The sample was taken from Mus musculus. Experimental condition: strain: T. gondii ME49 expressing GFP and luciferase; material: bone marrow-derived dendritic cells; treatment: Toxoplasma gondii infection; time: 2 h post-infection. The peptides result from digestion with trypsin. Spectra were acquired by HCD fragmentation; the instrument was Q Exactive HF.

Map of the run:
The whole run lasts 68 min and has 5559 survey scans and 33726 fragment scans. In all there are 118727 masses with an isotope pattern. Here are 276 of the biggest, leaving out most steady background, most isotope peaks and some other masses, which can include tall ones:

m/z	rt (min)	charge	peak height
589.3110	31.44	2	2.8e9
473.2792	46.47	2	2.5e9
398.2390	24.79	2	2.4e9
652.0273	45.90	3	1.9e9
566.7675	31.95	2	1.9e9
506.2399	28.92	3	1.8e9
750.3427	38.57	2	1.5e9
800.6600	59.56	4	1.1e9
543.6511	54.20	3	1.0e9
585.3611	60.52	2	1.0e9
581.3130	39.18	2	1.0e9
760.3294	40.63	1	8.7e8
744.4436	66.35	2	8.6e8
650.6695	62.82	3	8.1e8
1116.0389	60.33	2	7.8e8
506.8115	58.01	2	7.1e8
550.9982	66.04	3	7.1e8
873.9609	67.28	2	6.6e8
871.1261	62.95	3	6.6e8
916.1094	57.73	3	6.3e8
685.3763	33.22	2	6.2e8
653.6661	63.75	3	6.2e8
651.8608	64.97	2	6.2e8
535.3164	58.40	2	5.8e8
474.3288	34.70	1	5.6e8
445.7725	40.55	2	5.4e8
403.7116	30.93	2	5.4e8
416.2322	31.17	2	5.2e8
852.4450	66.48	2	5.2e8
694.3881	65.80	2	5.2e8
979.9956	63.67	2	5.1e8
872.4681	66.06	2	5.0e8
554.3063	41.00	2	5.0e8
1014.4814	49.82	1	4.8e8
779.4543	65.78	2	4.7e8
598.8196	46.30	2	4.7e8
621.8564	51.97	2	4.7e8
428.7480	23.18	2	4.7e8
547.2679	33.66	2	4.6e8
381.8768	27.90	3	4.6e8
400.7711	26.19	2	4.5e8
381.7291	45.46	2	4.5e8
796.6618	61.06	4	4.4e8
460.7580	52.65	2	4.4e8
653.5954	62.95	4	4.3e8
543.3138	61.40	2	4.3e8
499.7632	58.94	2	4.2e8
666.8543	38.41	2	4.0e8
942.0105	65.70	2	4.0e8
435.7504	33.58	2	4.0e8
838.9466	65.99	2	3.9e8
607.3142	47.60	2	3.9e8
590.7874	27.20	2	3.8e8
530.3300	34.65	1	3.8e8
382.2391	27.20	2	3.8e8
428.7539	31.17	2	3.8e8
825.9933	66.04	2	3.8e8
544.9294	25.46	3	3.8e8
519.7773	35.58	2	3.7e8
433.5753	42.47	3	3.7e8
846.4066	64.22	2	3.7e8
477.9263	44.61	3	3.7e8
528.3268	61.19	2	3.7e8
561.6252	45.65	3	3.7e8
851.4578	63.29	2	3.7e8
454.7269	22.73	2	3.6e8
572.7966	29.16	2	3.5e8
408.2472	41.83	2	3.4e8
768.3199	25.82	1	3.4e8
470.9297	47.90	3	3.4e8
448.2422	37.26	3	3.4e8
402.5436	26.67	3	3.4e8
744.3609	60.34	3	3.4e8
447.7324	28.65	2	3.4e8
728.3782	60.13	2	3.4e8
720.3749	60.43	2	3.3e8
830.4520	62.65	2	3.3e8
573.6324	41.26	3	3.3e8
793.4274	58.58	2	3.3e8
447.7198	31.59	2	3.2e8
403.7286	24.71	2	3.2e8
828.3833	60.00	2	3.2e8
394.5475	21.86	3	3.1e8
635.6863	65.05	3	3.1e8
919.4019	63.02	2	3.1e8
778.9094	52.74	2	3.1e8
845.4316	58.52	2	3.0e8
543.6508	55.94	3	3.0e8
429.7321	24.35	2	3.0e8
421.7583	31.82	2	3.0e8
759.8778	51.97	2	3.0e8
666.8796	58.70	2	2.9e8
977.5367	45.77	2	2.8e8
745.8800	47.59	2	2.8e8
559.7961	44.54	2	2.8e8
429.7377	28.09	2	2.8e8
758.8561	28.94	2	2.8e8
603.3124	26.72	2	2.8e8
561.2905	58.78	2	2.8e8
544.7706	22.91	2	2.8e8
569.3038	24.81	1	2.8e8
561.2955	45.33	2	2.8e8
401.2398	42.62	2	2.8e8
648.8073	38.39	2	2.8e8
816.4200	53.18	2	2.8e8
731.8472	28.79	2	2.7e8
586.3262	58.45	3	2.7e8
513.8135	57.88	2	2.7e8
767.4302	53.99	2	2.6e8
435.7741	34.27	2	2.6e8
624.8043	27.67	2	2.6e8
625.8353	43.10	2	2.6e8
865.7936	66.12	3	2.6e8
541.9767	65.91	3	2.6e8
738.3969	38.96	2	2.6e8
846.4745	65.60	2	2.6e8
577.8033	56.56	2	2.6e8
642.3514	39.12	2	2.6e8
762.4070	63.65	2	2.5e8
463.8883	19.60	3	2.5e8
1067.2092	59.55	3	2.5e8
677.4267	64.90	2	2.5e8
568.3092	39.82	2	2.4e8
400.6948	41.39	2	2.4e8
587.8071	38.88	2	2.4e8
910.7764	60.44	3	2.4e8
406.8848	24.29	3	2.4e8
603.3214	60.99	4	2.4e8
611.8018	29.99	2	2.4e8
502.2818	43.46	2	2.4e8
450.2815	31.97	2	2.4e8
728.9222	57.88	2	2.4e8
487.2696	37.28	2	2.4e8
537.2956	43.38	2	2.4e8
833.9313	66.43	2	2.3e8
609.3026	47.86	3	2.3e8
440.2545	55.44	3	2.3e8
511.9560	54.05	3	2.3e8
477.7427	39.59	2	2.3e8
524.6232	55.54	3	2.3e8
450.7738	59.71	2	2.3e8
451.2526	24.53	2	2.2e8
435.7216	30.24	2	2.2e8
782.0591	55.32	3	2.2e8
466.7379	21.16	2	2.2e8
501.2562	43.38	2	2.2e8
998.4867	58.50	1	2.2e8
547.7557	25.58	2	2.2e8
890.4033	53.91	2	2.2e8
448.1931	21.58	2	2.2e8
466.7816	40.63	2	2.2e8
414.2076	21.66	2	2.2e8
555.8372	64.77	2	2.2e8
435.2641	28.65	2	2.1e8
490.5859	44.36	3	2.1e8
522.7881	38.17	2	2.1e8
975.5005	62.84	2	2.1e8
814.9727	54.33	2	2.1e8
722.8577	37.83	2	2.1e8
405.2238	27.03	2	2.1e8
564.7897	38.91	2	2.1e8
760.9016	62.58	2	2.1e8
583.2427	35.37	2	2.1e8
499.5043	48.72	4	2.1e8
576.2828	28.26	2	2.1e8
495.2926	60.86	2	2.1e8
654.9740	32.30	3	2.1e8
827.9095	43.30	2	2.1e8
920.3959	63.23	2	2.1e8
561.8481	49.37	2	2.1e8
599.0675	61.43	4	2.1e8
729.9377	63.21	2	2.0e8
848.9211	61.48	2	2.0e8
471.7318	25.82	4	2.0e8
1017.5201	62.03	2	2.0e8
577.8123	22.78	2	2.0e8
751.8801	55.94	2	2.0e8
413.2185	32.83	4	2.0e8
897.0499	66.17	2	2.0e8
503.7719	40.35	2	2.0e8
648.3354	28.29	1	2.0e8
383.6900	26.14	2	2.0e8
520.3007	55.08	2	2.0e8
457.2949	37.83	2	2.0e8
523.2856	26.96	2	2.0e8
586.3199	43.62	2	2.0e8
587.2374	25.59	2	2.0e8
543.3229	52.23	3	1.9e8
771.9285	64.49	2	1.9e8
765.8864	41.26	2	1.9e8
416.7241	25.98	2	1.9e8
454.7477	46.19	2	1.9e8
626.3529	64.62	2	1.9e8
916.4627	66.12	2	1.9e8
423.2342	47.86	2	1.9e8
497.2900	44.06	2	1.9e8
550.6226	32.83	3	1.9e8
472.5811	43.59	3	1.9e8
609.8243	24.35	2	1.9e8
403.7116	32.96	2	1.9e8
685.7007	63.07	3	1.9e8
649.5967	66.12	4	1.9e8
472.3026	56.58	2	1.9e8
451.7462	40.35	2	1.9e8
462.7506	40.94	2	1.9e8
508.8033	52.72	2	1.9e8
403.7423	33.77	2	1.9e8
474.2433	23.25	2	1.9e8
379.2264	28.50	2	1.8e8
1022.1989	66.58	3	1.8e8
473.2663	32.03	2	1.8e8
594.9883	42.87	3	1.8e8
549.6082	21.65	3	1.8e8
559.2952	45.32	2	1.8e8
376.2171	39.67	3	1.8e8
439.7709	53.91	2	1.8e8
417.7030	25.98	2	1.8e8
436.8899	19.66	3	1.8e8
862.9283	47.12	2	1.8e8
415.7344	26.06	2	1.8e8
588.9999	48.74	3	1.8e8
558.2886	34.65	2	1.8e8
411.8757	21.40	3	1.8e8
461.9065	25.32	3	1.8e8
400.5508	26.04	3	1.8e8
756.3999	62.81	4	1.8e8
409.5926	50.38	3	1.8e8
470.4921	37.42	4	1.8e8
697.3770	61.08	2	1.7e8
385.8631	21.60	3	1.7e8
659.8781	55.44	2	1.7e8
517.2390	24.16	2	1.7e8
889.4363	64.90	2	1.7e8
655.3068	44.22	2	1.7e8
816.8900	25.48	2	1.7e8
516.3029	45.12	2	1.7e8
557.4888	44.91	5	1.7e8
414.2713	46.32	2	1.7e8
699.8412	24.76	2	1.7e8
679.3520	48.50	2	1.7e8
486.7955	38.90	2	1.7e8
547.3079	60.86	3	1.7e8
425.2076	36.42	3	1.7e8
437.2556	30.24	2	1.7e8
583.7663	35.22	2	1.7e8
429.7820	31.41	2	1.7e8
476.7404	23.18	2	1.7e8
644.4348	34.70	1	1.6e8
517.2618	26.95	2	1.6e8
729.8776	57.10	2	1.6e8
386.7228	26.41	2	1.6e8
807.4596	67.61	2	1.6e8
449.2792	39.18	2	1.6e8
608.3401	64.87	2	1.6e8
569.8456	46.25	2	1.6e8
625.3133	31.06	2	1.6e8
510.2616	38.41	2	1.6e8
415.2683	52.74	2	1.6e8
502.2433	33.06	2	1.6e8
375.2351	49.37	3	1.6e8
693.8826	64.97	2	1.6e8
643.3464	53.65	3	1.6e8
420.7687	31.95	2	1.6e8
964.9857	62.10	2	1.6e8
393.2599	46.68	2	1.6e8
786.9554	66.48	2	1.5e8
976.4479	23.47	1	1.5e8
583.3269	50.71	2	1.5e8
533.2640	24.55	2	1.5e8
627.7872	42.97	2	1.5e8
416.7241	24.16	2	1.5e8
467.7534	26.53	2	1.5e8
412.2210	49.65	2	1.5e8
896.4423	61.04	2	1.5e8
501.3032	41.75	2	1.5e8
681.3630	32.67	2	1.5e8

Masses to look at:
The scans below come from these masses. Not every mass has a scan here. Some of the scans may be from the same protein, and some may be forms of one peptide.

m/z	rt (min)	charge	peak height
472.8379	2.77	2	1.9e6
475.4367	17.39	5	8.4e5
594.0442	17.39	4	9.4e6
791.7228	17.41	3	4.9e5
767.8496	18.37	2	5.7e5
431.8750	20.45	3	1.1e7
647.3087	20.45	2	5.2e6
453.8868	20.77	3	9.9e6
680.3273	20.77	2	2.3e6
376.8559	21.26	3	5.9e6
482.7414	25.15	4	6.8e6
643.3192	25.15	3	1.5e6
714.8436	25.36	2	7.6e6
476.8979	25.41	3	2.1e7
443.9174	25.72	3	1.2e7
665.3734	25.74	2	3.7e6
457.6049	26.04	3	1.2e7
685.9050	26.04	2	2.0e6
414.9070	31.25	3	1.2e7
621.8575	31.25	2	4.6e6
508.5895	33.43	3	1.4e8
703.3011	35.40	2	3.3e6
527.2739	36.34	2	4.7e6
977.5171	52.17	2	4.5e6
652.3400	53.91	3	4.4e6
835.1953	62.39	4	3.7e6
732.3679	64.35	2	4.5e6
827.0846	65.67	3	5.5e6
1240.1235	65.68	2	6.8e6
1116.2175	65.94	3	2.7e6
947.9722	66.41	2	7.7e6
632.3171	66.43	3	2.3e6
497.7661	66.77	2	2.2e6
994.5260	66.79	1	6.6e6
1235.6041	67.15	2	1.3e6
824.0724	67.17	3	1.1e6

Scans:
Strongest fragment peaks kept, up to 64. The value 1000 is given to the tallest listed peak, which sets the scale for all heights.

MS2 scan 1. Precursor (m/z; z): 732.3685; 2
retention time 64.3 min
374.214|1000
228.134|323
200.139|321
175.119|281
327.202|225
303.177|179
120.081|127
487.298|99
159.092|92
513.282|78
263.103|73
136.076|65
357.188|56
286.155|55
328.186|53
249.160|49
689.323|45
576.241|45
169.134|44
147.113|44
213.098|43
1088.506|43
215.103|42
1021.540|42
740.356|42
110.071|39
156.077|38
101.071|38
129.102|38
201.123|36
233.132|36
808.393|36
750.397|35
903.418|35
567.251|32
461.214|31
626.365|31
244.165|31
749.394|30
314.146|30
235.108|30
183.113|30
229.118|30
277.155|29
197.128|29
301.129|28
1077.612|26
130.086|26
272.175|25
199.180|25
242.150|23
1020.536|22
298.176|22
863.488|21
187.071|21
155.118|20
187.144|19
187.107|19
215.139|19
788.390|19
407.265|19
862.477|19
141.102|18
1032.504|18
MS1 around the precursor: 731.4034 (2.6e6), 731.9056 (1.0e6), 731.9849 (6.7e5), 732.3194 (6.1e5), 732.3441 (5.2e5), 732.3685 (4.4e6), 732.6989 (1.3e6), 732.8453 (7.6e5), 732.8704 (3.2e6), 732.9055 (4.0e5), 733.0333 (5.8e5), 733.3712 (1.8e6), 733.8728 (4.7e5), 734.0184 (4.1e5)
Fragment assignments: 175.119: y1 +R, 303.177: y2 +Q, 374.214: y3 +A, 487.298: y4 +I, 228.134: b2 +NI, 327.202: b3 +V, 513.282: b4 +W, 626.365: b5 +I, 357.188: y3-17, 200.139: a2, 286.155: int VW, 101.071: imm. Q, 159.092: imm. W
Proposed peptide: NIVWIAEC(triox)IAQR 85%

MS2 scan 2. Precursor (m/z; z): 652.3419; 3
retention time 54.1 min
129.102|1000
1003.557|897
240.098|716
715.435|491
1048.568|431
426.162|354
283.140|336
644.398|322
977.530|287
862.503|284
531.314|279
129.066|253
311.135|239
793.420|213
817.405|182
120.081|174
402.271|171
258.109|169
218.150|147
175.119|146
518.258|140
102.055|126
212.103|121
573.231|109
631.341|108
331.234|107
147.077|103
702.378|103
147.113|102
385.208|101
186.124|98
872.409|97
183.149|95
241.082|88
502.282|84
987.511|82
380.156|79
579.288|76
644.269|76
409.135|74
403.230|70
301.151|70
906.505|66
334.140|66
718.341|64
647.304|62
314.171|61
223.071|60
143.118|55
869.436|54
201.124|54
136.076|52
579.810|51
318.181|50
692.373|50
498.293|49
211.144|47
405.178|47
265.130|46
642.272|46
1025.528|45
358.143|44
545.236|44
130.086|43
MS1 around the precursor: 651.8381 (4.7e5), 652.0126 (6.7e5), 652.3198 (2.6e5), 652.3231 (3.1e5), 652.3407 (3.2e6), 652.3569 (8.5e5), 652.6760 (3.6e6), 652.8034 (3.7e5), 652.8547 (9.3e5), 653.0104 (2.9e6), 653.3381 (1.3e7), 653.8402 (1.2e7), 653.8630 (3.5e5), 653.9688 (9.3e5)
Fragment assignments: 175.119: y1 +R, 403.230: y3 +LD, 518.258: y4 +D, 631.341: y5 +L, 702.378: y6 +A, 817.405: y7 +D, 987.511: y9 +GL, 869.436: b9, 1025.528: b11 +VG, 211.144: b2-17
Proposed peptide: VKPAGSVN(deam)DVGLDALDLDR 80%

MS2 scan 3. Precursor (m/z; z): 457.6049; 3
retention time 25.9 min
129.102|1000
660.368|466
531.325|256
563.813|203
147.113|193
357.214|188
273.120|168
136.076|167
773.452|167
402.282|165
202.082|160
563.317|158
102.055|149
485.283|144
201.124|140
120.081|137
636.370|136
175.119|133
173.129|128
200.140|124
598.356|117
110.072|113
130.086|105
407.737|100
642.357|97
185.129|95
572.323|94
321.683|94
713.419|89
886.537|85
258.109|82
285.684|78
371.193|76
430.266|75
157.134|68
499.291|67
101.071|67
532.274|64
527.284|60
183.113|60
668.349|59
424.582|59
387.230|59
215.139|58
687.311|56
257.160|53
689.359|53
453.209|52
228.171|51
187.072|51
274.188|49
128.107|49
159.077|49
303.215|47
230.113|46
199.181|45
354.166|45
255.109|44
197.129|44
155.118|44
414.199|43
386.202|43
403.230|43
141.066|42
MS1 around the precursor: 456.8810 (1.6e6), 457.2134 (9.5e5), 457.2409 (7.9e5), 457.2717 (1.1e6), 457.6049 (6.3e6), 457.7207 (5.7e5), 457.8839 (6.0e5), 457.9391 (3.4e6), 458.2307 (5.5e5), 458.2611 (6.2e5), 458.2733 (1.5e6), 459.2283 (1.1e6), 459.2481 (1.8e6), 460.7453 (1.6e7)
Fragment assignments: 147.113: y1 +K, 303.215: y2 +R, 402.282: y3 +V, 531.325: y4 +E, 660.368: y5 +E, 773.452: y6 +L, 387.230: y6^2, 886.537: y7 +L, 572.323: y9^2 +QE, 636.370: y10^2 +K, 424.582: y10^3, 228.171: b2 +VK, 598.356: b5 +QEL, 129.102: y1-18, 130.086: y1-17, 257.160: y4-18^2, 642.357: y5-18, 321.683: y5-18^2, 499.291: y8-18^2, 563.317: y9-18^2, 563.813: y9-17^2, 371.193: int QEL, 386.202: int KQE, 101.071: imm. Q, 102.055: imm. E
Proposed peptide: VKQELLEEVRK 99%

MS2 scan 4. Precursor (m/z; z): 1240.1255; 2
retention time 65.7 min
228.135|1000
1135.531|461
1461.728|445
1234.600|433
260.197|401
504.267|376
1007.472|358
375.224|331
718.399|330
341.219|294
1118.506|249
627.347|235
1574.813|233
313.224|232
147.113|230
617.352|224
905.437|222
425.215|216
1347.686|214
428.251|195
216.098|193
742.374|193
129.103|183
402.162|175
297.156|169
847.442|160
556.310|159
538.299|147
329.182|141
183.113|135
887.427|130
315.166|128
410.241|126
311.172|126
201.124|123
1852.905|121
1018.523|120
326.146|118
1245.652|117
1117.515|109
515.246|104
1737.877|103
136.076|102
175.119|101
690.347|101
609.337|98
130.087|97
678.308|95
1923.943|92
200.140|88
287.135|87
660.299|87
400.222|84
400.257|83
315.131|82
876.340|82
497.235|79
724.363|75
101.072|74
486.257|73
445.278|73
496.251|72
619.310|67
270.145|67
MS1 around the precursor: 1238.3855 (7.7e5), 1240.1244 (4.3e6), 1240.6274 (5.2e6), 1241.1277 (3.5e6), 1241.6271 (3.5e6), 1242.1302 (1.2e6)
Fragment assignments: 147.113: y1 +K, 260.197: y2 +L, 375.224: y3 +D, 504.267: y4 +E, 617.352: y5 +L, 718.399: y6 +T, 847.442: y7 +E, 1007.472: y8 +C(cam), 1135.531: y9 +Q, 1234.600: y10 +V, 1347.686: y11 +L, 1461.728: y12 +N, 1574.813: y13 +L, 1737.877: y14 +Y, 1852.905: y15 +D, 1923.943: y16 +A, 228.135: b3 +AGV, 341.219: b4 +L, 428.251: b5 +S, 556.310: b6 +Q, 627.347: b7 +A, 742.374: b8 +D, 905.437: b9 +Y, 1018.523: b10 +L, 1245.652: b12 +NL, 129.103: y1-18, 130.087: y1-17, 486.257: y4-18, 1117.515: y9-18, 1118.506: y9-17, 410.241: b5-18, 538.299: b6-18, 609.337: b7-18, 724.363: b8-18, 887.427: b9-18, 101.072: a2, 200.140: a3, 313.224: a4, 400.257: a5, 183.113: int LS-18, 201.124: int LS, 216.098: int SQ, 287.135: int SQA, 311.172: int LSQ-18, 315.131: int QAD, 329.182: int LSQ, 400.222: int LSQA, 402.162: int SQAD, 136.076: imm. Y
Proposed peptide: AGVLSQADYLNLVQC(cam)ETLEDLK 99%

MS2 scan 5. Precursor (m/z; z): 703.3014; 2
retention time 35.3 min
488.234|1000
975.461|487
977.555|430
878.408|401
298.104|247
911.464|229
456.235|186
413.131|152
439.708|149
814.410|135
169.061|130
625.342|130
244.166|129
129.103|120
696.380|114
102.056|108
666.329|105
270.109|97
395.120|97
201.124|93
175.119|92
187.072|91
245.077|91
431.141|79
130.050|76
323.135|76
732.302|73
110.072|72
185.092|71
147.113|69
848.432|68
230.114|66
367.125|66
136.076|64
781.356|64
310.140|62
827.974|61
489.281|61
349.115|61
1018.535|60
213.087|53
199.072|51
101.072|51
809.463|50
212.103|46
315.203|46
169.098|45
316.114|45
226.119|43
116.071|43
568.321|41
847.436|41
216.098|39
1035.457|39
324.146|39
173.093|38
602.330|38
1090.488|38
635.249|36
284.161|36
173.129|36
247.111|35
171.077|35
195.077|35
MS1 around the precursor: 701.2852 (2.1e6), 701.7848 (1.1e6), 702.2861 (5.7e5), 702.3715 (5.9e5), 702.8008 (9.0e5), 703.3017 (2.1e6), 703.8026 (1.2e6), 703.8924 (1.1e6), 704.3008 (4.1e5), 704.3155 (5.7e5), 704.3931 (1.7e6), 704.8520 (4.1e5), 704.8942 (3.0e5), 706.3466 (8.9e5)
Fragment assignments: 147.113: y1 +K, 244.166: y2 +P, 315.203: y3 +A, 666.329: y6 +GFM(ox), 781.356: y7 +D, 878.408: y8 +P, 439.708: y8^2, 975.461: y9 +P, 488.234: y9^2, 1090.488: y10 +D, 187.072: b2 +EG, 316.114: b3 +E, 431.141: b4 +D, 129.103: y1-18, 602.330: y6-64, 814.410: y8-64, 911.464: y9-64, 456.235: y9-64^2, 169.061: b2-18, 298.104: b3-18, 413.131: b4-18, 102.056: a1, 169.098: int AP, 185.092: int DP-28, 213.087: int DP, 245.077: int ED, 270.109: int PDG, 310.140: int DPP, 635.249: int PDGFM(ox)A
Proposed peptide: EGEDPPDGFM(ox)APK 99%
Probably co-isolated: LSTQPALAGPGAAPR/2 at m/z 703.89, with 175.119: y1, 201.124: b2, 568.321: y6, 625.342: y7, 696.380: y8, 809.463: y9, 977.555: y11

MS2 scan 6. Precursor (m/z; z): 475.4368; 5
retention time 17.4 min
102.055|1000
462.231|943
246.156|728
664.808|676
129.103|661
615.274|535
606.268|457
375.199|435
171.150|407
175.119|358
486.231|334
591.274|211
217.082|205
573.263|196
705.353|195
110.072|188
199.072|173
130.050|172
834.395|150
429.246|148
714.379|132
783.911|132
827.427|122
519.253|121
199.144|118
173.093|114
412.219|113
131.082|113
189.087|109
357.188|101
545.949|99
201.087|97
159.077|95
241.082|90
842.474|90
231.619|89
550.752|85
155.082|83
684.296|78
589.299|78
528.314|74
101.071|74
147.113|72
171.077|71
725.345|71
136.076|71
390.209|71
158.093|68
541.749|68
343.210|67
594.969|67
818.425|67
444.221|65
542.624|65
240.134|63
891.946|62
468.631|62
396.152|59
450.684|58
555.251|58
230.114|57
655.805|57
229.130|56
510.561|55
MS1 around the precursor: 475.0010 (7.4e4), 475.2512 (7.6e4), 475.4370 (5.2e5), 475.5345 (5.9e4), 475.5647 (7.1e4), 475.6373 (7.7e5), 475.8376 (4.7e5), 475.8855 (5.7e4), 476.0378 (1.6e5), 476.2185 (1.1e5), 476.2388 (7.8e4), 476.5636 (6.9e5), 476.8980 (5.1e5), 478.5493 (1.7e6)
Fragment assignments: 175.119: y1 +R, 246.156: y2 +A, 375.199: y3 +E, 462.231: y4 +S, 231.619: y4^2, 591.274: y5 +E, 725.345: y20^3, 429.246: b4, 528.314: b5 +V, 714.379: b7 +GE, 842.474: b8 +K, 783.911: b15^2, 827.427: b16^2 +S, 891.946: b17^2 +E, 594.969: b17^3, 158.093: y1-17, 229.130: y2-17, 357.188: y3-18, 444.221: y4-18, 573.263: y5-18, 412.219: b4-17, 818.425: b16-18^2, 101.071: imm. Q, 102.055: imm. E
Proposed peptide: KATQVGEKPPKDESASEESEAR 99%

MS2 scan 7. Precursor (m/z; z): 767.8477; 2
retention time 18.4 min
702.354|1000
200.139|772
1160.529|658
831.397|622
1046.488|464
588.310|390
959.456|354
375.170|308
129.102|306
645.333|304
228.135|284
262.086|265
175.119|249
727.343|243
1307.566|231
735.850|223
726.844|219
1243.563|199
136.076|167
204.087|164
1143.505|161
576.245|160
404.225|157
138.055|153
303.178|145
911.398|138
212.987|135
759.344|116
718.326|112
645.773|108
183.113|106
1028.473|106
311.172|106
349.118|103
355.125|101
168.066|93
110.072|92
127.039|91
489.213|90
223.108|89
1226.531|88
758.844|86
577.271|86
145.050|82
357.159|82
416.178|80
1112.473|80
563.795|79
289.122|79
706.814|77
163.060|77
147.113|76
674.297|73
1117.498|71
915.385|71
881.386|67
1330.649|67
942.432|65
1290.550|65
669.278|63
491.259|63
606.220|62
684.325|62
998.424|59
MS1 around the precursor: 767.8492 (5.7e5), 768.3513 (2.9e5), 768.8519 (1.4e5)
Fragment assignments: 175.119: y1 +R, 303.178: y2 +Q, 404.225: y3 +T, 491.259: y4 +S, 588.310: y5 +P, 645.333: y6 +G, 702.354: y7 +G, 831.397: y8 +E, 959.456: y9 +Q, 1046.488: y10 +S, 1160.529: y11 +N, 1307.566: y12 +M(ox), 228.135: b2 +NI, 375.170: b3 +M(ox), 489.213: b4 +N, 576.245: b5 +S, 942.432: y9-17, 1028.473: y10-18, 1143.505: y11-17, 1243.563: y12-64, 1290.550: y12-17, 645.773: y12-17^2, 311.172: b3-64, 357.159: b3-18, 200.139: a2, 735.850: precursor-64^2, 758.844: precursor-18^2, 759.344: precursor-17^2, 262.086: int M(ox)N, 349.118: int M(ox)NS
Proposed peptide: NIM(ox)NSQEGGPSTQR 99%

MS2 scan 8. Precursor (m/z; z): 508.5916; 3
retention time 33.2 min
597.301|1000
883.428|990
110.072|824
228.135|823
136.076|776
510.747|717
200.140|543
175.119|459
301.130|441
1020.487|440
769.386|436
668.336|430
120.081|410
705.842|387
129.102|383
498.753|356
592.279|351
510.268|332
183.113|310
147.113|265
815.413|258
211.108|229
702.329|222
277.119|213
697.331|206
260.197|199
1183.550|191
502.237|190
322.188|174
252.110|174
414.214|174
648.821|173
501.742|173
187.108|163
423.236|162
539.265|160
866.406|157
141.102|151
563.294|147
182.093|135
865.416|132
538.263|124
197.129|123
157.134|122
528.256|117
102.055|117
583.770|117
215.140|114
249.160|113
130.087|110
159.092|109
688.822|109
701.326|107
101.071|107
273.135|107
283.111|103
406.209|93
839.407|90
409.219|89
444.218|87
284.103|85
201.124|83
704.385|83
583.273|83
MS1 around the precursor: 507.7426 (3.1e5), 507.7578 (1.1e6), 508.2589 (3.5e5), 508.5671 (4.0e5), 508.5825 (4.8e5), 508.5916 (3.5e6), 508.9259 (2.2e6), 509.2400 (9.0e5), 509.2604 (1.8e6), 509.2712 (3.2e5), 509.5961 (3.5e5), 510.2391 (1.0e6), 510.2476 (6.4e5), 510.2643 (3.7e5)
Fragment assignments: 175.119: y1 +R, 322.188: y2 +F, 423.236: y3 +T, 510.268: y4 +S, 597.301: y5 +S, 668.336: y6 +A, 769.386: y7 +T, 883.428: y8 +N, 1020.487: y9 +H, 510.747: y9^2, 1183.550: y10 +Y, 592.279: y10^2, 648.821: y11^2 +I, 705.842: y12^2 +N, 228.135: b2 +IN, 406.209: y3-17, 865.416: y8-18, 866.406: y8-17, 501.742: y9-18^2, 502.237: y9-17^2, 583.273: y10-18^2, 583.770: y10-17^2, 697.331: y12-17^2, 211.108: b2-17, 839.407: b7-17, 498.753: b9-18^2, 200.140: a2, 252.110: int HN, 273.135: int YH-28, 301.130: int YH, 414.214: int IYH, 528.256: int NIYH, 110.072: imm. H, 120.081: imm. F, 136.076: imm. Y
Proposed peptide: INIYHNTASSTFR 99%

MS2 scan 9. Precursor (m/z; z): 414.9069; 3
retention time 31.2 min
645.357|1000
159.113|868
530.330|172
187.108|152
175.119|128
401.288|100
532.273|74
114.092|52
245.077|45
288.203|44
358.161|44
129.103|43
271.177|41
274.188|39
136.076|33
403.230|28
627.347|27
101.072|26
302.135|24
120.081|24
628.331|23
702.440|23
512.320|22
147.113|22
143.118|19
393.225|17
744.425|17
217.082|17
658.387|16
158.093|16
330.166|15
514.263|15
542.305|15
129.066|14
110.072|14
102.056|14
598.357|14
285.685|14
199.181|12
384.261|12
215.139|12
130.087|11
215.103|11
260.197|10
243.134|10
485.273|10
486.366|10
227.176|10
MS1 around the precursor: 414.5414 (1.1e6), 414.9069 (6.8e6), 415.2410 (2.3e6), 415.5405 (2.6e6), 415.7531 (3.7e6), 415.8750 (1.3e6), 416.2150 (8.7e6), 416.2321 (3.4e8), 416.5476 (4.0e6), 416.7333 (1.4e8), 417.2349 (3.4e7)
Against scan 3, the neutral mass is about 128.09 Da lighter. Recurring here: scan 3's b5. Moved by the same mass: that scan's y2 to 175.119 (y1 here), y3 to 274.188 (y2 here), y4 to 403.230 (y3 here), y5 to 532.273 (y4 here), y6 to 645.357 (y5 here).
Fragment assignments: 175.119: y1 +R, 274.188: y2 +V, 403.230: y3 +E, 532.273: y4 +E, 645.357: y5 +L, 485.273: b4, 598.357: b5 +L, 158.093: y1-17, 514.263: y4-18, 627.347: y5-18, 628.331: y5-17, 199.181: int LL-28, 215.139: int EL-28, 227.176: int LL, 243.134: int EL, 358.161: int EEV, 101.072: imm. Q, 102.056: imm. E
Proposed peptide: VKQELLEEVR 99%

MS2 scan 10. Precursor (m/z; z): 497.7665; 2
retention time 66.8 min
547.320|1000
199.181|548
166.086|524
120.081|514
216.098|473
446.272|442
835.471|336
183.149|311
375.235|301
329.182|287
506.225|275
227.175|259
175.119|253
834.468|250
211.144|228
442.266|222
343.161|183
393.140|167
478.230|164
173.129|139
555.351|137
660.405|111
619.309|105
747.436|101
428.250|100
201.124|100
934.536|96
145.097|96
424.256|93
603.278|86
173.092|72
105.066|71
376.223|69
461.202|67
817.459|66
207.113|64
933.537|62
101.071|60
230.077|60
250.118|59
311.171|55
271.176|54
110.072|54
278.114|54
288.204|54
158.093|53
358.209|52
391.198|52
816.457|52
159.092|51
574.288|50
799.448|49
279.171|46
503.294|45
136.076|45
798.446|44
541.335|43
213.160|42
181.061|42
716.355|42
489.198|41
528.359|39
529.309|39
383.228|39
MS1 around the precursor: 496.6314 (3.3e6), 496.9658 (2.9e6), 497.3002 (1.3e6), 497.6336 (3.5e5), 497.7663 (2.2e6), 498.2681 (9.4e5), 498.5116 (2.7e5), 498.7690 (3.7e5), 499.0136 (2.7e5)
Fragment assignments: 166.086: y1 +F, 279.171: y2 +I, 376.223: y3 +P, 343.161: b3 +IDN, 506.225: b4 +Y, 619.309: b5 +I, 716.355: b6 +P, 489.198: b4-17, 201.124: a2, 478.230: a4, 391.198: int NYI, 393.140: int DNY, 120.081: imm. F, 136.076: imm. Y
Proposed peptide: IDNYIPIF 99%
Probably co-isolated: LISQIVSSITASLR/3 at m/z 496.63, with 175.119: y1, 227.175: b2, 288.204: y2, 375.235: y3, 442.266: b4, 446.272: y4, 547.320: y5, 555.351: b5, 660.405: y6, 747.436: y7, 834.468: y8, 933.537: y9

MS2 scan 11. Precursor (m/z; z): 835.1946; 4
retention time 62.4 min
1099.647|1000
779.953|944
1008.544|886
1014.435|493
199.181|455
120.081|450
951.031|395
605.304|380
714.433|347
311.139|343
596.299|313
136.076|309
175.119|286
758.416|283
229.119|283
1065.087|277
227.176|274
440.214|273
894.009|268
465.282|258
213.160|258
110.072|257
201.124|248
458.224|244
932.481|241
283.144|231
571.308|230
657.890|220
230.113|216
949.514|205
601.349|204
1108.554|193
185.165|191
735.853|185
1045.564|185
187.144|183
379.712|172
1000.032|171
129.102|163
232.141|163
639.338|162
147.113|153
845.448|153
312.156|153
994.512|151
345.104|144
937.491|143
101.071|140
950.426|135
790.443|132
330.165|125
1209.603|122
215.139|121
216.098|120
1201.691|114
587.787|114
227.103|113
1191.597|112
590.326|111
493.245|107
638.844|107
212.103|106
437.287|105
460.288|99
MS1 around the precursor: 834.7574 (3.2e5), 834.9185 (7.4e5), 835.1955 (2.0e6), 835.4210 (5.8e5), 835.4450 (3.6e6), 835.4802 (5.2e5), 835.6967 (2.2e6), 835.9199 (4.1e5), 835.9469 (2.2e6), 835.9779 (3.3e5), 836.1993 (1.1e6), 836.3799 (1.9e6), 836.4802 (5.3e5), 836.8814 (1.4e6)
Fragment assignments: none made
Proposed peptide: no reliable match

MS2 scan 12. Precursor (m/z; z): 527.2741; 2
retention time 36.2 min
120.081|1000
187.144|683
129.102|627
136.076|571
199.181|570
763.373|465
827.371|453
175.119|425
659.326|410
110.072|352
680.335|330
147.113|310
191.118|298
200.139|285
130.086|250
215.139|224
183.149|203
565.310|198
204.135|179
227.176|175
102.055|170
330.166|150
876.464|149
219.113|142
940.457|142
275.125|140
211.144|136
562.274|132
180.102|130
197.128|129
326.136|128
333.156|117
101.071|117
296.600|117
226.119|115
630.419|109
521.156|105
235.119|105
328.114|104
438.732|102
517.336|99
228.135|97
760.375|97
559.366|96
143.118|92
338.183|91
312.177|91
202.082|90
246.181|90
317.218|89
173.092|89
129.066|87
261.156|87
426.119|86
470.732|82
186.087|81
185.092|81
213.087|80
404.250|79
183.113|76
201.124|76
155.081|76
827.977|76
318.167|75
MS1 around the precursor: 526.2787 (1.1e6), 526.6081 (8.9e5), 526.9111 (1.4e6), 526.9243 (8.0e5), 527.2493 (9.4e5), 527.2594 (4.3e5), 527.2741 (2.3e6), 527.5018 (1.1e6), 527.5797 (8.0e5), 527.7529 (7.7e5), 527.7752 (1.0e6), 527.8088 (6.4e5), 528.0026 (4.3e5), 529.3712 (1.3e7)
Fragment assignments: 175.119: y1 +R, 338.183: y2 +Y, 565.310: y4 +NL, 680.335: y5 +D, 827.371: y6 +M(ox), 940.457: y7 +L, 470.732: y7^2, 227.176: b2 +IL, 763.373: y6-64, 438.732: y7-64^2, 199.181: a2, 136.076: imm. Y
Proposed peptide: ILM(ox)DNLYR 99%

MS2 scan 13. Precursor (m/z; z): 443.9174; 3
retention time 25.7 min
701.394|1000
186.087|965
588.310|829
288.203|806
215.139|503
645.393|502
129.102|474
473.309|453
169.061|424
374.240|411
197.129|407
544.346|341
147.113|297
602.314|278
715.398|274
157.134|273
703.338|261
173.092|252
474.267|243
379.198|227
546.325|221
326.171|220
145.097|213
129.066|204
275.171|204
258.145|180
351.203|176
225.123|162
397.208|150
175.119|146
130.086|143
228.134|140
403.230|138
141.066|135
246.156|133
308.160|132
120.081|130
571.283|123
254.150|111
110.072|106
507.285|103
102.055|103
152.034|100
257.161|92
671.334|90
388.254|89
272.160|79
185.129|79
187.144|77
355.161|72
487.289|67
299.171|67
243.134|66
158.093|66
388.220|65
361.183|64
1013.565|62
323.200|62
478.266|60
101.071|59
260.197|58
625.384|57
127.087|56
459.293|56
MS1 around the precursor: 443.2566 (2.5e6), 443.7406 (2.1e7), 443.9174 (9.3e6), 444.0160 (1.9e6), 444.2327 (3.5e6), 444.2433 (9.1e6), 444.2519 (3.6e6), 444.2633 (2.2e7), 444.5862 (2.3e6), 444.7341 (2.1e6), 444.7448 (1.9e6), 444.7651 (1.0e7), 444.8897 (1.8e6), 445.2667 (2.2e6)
Fragment assignments: 147.113: y1 +K, 260.197: y2 +L, 388.254: y4 +GA, 459.293: y5 +A, 546.325: y6 +S, 1013.565: y10, 507.285: y10^2, 671.334: b6, 129.102: y1-18, 130.086: y1-17, 299.171: b3-18, 397.208: b4-17, 101.071: imm. Q, 102.055: imm. E
Proposed peptide: TSKPQELSAGALK 90%

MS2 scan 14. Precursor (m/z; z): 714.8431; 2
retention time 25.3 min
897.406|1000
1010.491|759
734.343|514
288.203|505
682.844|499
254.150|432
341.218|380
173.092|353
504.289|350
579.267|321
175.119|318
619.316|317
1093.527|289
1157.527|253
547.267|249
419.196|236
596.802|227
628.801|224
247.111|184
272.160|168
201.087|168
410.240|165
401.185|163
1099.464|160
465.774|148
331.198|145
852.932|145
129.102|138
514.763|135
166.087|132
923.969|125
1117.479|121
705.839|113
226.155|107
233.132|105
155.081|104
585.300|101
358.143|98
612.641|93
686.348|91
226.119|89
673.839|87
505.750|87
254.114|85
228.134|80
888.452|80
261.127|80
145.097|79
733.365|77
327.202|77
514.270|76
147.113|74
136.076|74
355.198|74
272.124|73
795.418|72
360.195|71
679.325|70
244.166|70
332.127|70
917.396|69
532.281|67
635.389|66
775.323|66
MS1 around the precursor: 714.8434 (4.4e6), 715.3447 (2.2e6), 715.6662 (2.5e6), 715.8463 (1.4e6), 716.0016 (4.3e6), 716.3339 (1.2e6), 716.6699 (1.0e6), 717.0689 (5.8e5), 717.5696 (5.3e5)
Fragment assignments: 175.119: y1 +R, 504.289: y4 +SNK, 619.316: y5 +D, 734.343: y6 +D, 897.406: y7 +Y, 1010.491: y8 +L, 505.750: y8^2, 1157.527: y9 +M(ox), 579.267: y9^2, 628.801: y10^2 +V, 679.325: y11^2 +T, 173.092: b2 +AT, 272.160: b3 +V, 419.196: b4 +M(ox), 532.281: b5 +L, 1093.527: y9-64, 547.267: y9-64^2, 596.802: y10-64^2, 155.081: b2-18, 254.150: b3-18, 355.198: b4-64, 401.185: b4-18, 514.270: b5-18, 145.097: a2, 244.166: a3, 682.844: precursor-64^2, 705.839: precursor-18^2, 233.132: int M(ox)L-28, 247.111: int VM(ox), 261.127: int M(ox)L, 360.195: int VM(ox)L, 136.076: imm. Y
Proposed peptide: ATVM(ox)LYDDSNKR 99%

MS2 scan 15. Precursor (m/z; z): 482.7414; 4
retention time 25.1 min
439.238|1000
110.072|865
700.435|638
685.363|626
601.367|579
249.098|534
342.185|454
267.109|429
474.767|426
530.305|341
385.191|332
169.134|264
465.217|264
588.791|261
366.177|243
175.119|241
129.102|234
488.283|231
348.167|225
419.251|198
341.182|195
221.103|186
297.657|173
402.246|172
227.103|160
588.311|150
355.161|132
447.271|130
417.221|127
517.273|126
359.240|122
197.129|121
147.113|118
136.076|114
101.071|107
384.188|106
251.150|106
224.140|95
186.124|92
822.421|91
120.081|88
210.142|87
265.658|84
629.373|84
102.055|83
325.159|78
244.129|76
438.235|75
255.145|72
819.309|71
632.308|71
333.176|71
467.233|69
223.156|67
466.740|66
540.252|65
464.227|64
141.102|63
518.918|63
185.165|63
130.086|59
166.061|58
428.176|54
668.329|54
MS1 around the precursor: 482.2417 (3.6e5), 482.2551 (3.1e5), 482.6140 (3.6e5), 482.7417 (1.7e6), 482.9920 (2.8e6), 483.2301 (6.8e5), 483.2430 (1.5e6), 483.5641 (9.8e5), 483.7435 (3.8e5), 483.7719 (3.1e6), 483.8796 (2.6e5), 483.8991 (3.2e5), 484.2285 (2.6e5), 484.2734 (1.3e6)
Fragment assignments: 175.119: y1 +R, 402.246: y3 +LN, 517.273: y4 +D, 588.311: y5 +A, 685.363: y6 +P, 822.421: y7 +H, 588.791: y10^2 +PEQ, 632.308: y11^2 +S, 540.252: y14^3 +HM(ox)A, 197.129: b2 +PV, 447.271: b4 +LH, 224.140: b4^2, 297.657: b5^2 +M(ox), 333.176: b6^2 +A, 466.740: y8-18^2, 467.233: y8-17^2, 530.305: b5-64, 169.134: a2, 355.161: int PEQ, 101.071: imm. Q, 102.055: imm. E, 110.072: imm. H
Proposed peptide: PVLHM(ox)ASPEQHPADLNR 99%

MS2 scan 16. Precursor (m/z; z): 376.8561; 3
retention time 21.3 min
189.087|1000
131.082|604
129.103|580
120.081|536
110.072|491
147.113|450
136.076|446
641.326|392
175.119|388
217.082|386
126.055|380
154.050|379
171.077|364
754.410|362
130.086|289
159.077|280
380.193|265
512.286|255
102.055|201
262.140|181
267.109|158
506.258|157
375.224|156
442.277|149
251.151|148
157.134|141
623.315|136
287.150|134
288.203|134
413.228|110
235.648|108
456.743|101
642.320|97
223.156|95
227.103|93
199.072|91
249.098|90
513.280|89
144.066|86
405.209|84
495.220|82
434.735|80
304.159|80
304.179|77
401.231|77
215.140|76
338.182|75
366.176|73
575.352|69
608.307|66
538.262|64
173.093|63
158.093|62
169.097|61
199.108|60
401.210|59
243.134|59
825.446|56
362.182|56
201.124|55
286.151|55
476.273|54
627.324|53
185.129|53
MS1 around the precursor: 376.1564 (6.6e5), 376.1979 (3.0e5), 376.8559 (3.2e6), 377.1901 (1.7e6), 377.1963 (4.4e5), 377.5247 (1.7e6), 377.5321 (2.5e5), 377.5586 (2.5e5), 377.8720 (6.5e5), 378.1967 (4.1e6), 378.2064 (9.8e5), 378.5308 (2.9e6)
Fragment assignments: 147.113: y1 +K, 262.140: y2 +D, 375.224: y3 +I, 512.286: y4 +H, 641.326: y5 +E, 754.410: y6 +I, 825.446: y7 +A, 413.228: y7^2, 456.743: y8^2 +S, 217.082: b2 +SE, 129.103: y1-18, 130.086: y1-17, 623.315: y5-18, 199.072: b2-18, 189.087: a2, 362.182: int IEH-18, 366.176: int HID, 380.193: int IEH, 495.220: int EHID, 102.055: imm. E, 110.072: imm. H
Proposed peptide: SESAIEHIDK 99%

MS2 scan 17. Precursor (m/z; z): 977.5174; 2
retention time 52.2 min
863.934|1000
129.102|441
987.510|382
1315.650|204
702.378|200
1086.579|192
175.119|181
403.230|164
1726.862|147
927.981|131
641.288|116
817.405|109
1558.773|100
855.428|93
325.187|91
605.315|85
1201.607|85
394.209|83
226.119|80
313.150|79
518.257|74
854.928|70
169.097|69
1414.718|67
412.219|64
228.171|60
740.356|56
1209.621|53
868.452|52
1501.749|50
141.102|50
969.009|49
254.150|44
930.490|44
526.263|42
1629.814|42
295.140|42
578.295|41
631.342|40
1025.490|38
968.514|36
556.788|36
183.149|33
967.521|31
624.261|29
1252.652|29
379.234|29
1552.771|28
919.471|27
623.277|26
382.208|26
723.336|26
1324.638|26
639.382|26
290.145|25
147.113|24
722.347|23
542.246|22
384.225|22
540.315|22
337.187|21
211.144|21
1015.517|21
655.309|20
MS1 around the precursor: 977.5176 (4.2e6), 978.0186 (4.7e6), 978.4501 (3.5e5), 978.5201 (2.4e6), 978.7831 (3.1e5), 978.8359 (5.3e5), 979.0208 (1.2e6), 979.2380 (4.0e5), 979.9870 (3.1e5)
Fragment assignments: 175.119: y1 +R, 290.145: y2 +D, 403.230: y3 +L, 518.257: y4 +D, 631.342: y5 +L, 702.378: y6 +A, 817.405: y7 +D, 930.490: y8 +L, 987.510: y9 +G, 1086.579: y10 +V, 1201.607: y11 +D, 1315.650: y12 +N, 1414.718: y13 +V, 1501.749: y14 +S, 1558.773: y15 +G, 1629.814: y16 +A, 1726.862: y17 +P, 863.934: y17^2, 927.981: y18^2 +K, 228.171: b2 +VK, 540.315: b6, 639.382: b7 +V, 868.452: b9 +ND, 967.521: b10 +V, 1252.652: b13 +GLD, 854.928: y17-18^2, 855.428: y17-17^2, 919.471: y18-17^2, 211.144: b2-17, 379.234: b4-17, 968.514: precursor-18^2, 969.009: precursor-17^2, 141.102: int PA-28, 169.097: int PA, 226.119: int PAG, 313.150: int PAGS, 412.219: int PAGSV, 526.263: int PAGSVN
Proposed peptide: VKPAGSVNDVGLDALDLDR 99%

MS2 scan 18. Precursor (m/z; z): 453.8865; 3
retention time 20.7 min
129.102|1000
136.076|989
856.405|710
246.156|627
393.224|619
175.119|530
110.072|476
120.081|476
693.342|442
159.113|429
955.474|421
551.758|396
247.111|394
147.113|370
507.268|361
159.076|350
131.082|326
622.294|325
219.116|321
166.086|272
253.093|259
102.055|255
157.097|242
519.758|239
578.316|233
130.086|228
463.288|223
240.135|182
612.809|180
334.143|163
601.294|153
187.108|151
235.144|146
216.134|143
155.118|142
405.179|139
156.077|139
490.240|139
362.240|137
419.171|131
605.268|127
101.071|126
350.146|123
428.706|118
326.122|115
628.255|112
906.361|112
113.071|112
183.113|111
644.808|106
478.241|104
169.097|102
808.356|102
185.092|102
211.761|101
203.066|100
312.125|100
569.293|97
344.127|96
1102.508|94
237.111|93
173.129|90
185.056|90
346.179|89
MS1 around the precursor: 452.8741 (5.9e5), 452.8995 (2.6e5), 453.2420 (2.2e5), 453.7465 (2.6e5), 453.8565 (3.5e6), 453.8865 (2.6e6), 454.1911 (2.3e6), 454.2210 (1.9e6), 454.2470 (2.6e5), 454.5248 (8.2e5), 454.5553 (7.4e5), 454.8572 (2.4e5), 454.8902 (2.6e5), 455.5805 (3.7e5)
Fragment assignments: 147.113: y1 +K, 362.240: y3 +SK, 463.288: y4 +T, 578.316: y5 +D, 693.342: y6 +D, 856.405: y7 +Y, 428.706: y7^2, 955.474: y8 +V, 478.241: y8^2, 1102.508: y9 +M(ox), 551.758: y9^2, 601.294: y10^2 +V, 644.808: y11^2 +S, 159.076: b2 +AS, 405.179: b4 +VM(ox), 129.102: y1-18, 130.086: y1-17, 519.758: y9-64^2, 569.293: y10-64^2, 612.809: y11-64^2, 240.135: b3-18, 131.082: a2, 334.143: int SVM(ox), 346.179: int VM(ox)V, 136.076: imm. Y
Proposed peptide: ASVM(ox)VYDDTSKK 99%

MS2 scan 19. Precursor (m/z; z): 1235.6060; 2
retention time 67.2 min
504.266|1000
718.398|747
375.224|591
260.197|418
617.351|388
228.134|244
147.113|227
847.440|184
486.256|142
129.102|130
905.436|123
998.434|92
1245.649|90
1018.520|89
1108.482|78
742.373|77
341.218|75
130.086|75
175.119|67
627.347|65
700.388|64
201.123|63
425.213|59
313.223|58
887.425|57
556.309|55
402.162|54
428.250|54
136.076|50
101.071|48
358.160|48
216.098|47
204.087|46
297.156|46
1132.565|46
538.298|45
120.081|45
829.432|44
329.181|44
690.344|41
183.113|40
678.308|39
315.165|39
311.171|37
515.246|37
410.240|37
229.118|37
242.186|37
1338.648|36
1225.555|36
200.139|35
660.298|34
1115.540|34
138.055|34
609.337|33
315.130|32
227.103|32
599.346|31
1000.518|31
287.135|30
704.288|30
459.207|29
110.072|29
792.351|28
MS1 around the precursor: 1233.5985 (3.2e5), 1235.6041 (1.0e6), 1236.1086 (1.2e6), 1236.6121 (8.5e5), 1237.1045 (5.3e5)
Relative to scan 4, the neutral mass is about 9.04 Da lighter. The peaks in common include scan 4's b12, y1, y2, y3, y4, y5, y6 and y7. Moved by the same mass: that scan's y8 to 998.434, y10 to 1225.555, y11 to 1338.648.
Fragment assignments: 147.113: y1 +K, 260.197: y2 +L, 375.224: y3 +D, 504.266: y4 +E, 617.351: y5 +L, 718.398: y6 +T, 847.440: y7 +E, 998.434: y8 +C(triox), 1225.555: y10 +VQ, 1338.648: y11 +L, 228.134: b3 +AGV, 341.218: b4 +L, 428.250: b5 +S, 556.309: b6 +Q, 627.347: b7 +A, 742.373: b8 +D, 905.436: b9 +Y, 1018.520: b10 +L, 1132.565: b11 +N, 1245.649: b12 +L, 129.102: y1-18, 130.086: y1-17, 242.186: y2-18, 486.256: y4-18, 700.388: y6-18, 829.432: y7-18, 1108.482: y9-18, 410.240: b5-18, 538.298: b6-18, 609.337: b7-18, 887.425: b9-18, 1000.518: b10-18, 1115.540: b11-17, 101.071: a2, 200.139: a3, 313.223: a4, 183.113: int LS-18, 201.123: int LS, 216.098: int SQ, 229.118: int DL, 287.135: int SQA, 311.171: int LSQ-18, 315.130: int QAD, 329.181: int LSQ, 358.160: int LED, 402.162: int SQAD, 459.207: int TLED, 136.076: imm. Y
Proposed peptide: AGVLSQADYLNLVQC(triox)ETLEDLK 90%

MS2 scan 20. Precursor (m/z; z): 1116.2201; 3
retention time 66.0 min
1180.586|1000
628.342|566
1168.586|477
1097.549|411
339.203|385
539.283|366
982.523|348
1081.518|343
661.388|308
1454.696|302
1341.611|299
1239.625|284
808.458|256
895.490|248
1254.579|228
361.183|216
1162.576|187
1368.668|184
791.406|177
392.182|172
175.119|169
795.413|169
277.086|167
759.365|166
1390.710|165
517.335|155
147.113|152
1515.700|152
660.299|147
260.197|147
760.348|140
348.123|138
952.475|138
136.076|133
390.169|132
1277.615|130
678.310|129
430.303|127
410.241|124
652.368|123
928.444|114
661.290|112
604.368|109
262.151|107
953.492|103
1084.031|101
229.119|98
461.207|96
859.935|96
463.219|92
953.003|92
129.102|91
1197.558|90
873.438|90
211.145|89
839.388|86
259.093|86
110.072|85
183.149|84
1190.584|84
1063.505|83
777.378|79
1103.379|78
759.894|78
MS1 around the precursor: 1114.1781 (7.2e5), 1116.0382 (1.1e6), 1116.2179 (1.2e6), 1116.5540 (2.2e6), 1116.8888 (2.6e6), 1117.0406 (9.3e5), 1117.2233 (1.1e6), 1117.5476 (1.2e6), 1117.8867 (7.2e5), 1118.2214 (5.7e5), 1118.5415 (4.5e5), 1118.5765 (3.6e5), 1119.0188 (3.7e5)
Fragment assignments: 147.113: y1 +K, 260.197: y2 +L, 430.303: y4 +GL, 517.335: y5 +S, 604.368: y6 +S, 661.388: y7 +G, 808.458: y8 +F, 895.490: y9 +S, 982.523: y10 +S, 1097.549: y11 +D, 1168.586: y12 +A, 1239.625: y13 +A, 1368.668: y14 +E, 1515.700: y15 +M(ox), 1084.031: y21^2, 259.093: b2 +EE, 839.388: b7, 952.475: b8 +L, 1081.518: b9 +E, 1180.586: b10 +V, 759.894: b13^2 +PLQ, 795.413: b14^2 +A, 859.935: b15^2 +E, 129.102: y1-18, 1063.505: b9-18, 1162.576: b10-18, 183.149: int PL-28, 211.145: int PL, 229.119: int EV, 277.086: int M(ox)E, 339.203: int PLQ, 348.123: int M(ox)EA, 390.169: int EIM(ox), 410.241: int PLQA, 461.207: int AEIM(ox), 539.283: int PLQAE, 652.368: int PLQAEI, 110.072: imm. H
Proposed peptide: EEITTQHLEVPLQAEIM(ox)EAADSSFGSSGLLK 99%

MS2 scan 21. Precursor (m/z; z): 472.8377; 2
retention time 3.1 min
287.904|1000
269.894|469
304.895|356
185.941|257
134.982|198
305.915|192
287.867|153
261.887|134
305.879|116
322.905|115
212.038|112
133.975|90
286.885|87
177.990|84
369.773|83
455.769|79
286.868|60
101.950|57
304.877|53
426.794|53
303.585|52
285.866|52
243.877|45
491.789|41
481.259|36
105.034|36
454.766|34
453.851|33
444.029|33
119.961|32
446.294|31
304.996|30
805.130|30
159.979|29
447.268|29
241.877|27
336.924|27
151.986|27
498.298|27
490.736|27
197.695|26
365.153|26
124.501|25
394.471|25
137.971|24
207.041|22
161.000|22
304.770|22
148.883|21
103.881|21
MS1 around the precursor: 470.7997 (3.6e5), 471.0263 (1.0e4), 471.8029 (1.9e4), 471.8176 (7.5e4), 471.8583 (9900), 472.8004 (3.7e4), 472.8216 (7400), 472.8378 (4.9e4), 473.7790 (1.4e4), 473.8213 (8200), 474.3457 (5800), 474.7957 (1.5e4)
Fragment assignments: none made
Proposed peptide: no confident match

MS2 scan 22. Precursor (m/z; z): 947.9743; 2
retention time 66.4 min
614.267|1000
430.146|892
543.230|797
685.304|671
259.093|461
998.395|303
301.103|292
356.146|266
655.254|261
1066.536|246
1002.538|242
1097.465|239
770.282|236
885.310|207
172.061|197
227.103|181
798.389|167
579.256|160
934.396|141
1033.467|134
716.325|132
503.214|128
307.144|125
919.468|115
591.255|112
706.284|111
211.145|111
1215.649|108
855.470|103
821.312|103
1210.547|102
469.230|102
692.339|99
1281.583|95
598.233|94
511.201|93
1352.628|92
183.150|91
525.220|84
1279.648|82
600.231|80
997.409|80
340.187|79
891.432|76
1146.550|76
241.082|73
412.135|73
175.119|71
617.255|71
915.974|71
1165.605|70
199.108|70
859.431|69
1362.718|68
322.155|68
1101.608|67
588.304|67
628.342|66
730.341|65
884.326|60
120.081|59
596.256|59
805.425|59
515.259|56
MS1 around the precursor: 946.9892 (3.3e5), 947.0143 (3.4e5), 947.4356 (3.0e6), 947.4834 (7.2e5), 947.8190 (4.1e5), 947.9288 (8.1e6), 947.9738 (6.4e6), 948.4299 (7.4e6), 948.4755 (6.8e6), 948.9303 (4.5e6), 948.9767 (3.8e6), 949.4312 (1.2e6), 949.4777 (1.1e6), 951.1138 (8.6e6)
Fragment assignments: 175.119: y1 +R, 322.155: y2 +M(ox), 579.256: y4 +QE, 692.339: y5 +I, 805.425: y6 +L, 919.468: y7 +N, 1066.536: y8 +F, 1165.605: y9 +V, 1279.648: y10 +N, 891.432: y14^2, 211.145: b2 +IP, 340.187: b3 +E, 469.230: b4 +E, 730.341: b6 +FN, 515.259: y4-64, 628.342: y5-64, 855.470: y7-64, 1002.538: y8-64, 1101.608: y9-64, 1215.649: y10-64, 1362.718: y11-64, 859.431: y14-64^2, 183.150: a2, 915.974: precursor-64^2, 120.081: imm. F
Proposed peptide: IPEEFNVFNLIQEM(ox)R 90%

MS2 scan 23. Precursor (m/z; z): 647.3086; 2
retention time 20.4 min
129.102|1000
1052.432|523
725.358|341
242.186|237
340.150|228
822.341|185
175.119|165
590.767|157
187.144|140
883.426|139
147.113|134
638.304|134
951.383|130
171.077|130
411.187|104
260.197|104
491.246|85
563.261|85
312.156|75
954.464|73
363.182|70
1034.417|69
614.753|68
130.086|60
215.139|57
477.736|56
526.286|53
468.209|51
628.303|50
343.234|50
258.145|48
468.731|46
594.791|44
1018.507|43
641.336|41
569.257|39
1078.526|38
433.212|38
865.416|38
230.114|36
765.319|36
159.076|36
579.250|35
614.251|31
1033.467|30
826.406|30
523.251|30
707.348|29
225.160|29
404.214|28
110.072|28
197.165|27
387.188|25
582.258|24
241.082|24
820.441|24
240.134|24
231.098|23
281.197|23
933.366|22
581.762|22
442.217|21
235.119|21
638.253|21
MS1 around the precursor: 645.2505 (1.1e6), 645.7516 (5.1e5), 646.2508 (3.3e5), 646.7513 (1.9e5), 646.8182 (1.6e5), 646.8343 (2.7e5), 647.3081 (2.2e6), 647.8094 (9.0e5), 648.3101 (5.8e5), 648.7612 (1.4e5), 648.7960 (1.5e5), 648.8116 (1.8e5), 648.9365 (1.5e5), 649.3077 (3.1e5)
Fragment assignments: 147.113: y1 +K, 404.214: y4 +GAE, 491.246: y5 +S, 628.303: y6 +H, 725.358: y7 +P, 363.182: y7^2, 826.406: y8 +T, 883.426: y9 +G, 442.217: y9^2, 954.464: y10 +A, 477.736: y10^2, 241.082: b2 +(pyro)-QE, 340.150: b3 +V, 411.187: b4 +A, 468.209: b5 +G, 569.257: b6 +T, 129.102: y1-18, 130.086: y1-17, 258.145: y2-18, 387.188: y4-17, 707.348: y7-18, 865.416: y9-18, 433.212: y9-18^2, 468.731: y10-18^2, 312.156: a3, 638.304: precursor-18^2, 230.114: int AGT, 579.250: int PHSGAE, 110.072: imm. H
Proposed peptide: (pyro)-QEVAGTPHSGAEK 99%

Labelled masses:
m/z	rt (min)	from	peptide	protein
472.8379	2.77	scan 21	unassigned	-
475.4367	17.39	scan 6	KATQVGEKPPKDESASEESEAR	Vasp
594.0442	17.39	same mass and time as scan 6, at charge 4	KATQVGEKPPKDESASEESEAR	Vasp
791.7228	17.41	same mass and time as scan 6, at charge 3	KATQVGEKPPKDESASEESEAR	Vasp
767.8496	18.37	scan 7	NIM(ox)NSQEGGPSTQR	Evl
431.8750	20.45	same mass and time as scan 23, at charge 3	(pyro)-QEVAGTPHSGAEK	Ptpn12
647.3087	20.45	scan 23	(pyro)-QEVAGTPHSGAEK	Ptpn12
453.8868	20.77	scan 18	ASVM(ox)VYDDTSKK	Evl
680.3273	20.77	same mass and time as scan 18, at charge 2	ASVM(ox)VYDDTSKK	Evl
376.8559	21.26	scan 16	SESAIEHIDK	Ptpn12
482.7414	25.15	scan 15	PVLHM(ox)ASPEQHPADLNR	Ptpn12
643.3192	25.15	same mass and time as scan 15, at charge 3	PVLHM(ox)ASPEQHPADLNR	Ptpn12
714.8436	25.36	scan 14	ATVM(ox)LYDDSNKR	Vasp
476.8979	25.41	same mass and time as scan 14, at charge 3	ATVM(ox)LYDDSNKR	Vasp
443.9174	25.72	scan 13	TSKPQELSAGALK	Ptpn12
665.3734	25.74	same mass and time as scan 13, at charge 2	TSKPQELSAGALK	Ptpn12
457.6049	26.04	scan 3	VKQELLEEVRK	Vasp
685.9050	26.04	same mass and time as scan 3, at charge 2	VKQELLEEVRK	Vasp
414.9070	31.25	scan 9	VKQELLEEVR	Vasp
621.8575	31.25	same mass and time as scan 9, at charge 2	VKQELLEEVR	Vasp
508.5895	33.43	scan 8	INIYHNTASSTFR	Evl
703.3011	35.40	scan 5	EGEDPPDGFM(ox)APK	Papss2
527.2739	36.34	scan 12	ILM(ox)DNLYR	Tor3a
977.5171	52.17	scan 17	VKPAGSVNDVGLDALDLDR	Evl
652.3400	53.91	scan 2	VKPAGSVN(deam)DVGLDALDLDR (uncertain)	Evl, if the peptide is right
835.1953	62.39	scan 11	unassigned	-
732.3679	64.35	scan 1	NIVWIAEC(triox)IAQR	Atp6v0d1
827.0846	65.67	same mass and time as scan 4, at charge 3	AGVLSQADYLNLVQC(cam)ETLEDLK	Atp6v0d1
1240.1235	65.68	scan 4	AGVLSQADYLNLVQC(cam)ETLEDLK	Atp6v0d1
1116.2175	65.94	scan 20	EEITTQHLEVPLQAEIM(ox)EAADSSFGSSGLLK	Tor3a
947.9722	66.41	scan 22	IPEEFNVFNLIQEM(ox)R	Ptpn12
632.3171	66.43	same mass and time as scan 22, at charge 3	IPEEFNVFNLIQEM(ox)R	Ptpn12
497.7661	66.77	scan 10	IDNYIPIF	Atp6v0d1
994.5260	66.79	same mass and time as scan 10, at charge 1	IDNYIPIF	Atp6v0d1
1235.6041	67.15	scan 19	AGVLSQADYLNLVQC(triox)ETLEDLK	Atp6v0d1
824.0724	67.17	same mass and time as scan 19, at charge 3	AGVLSQADYLNLVQC(triox)ETLEDLK	Atp6v0d1

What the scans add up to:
- Scans 1, 4, 10 and 19: 3 peptides of V-type proton ATPase subunit d 1 (Atp6v0d1, P51863). These scans cover residues 25-46, 328-339 and 344-351 of its 351 residues.
- Scans 3, 6, 9 and 14: 4 peptides of Vasodilator-stimulated phosphoprotein (Vasp, P70460). These scans cover residues 11-22, 272-293 and 342-352 of its 375 residues.
- Scans 7, 8, 17 and 18: 4 peptides of Ena/VASP-like protein (Evl, P70429). These scans cover residues 11-22, 36-48, 110-123 and 362-380 of its 414 residues. Scan 2 may belong here too.
- Scans 12 and 20: 2 peptides of Torsin-3A (Tor3a, Q9ER38). These scans cover residues 167-174 and 283-313 of its 385 residues.
- Scans 13, 15, 16, 22 and 23: 5 peptides of Tyrosine-protein phosphatase non-receptor type 12 (Ptpn12, P35831). These scans cover residues 256-270, 390-406, 418-427, 474-486 and 653-665 of its 775 residues.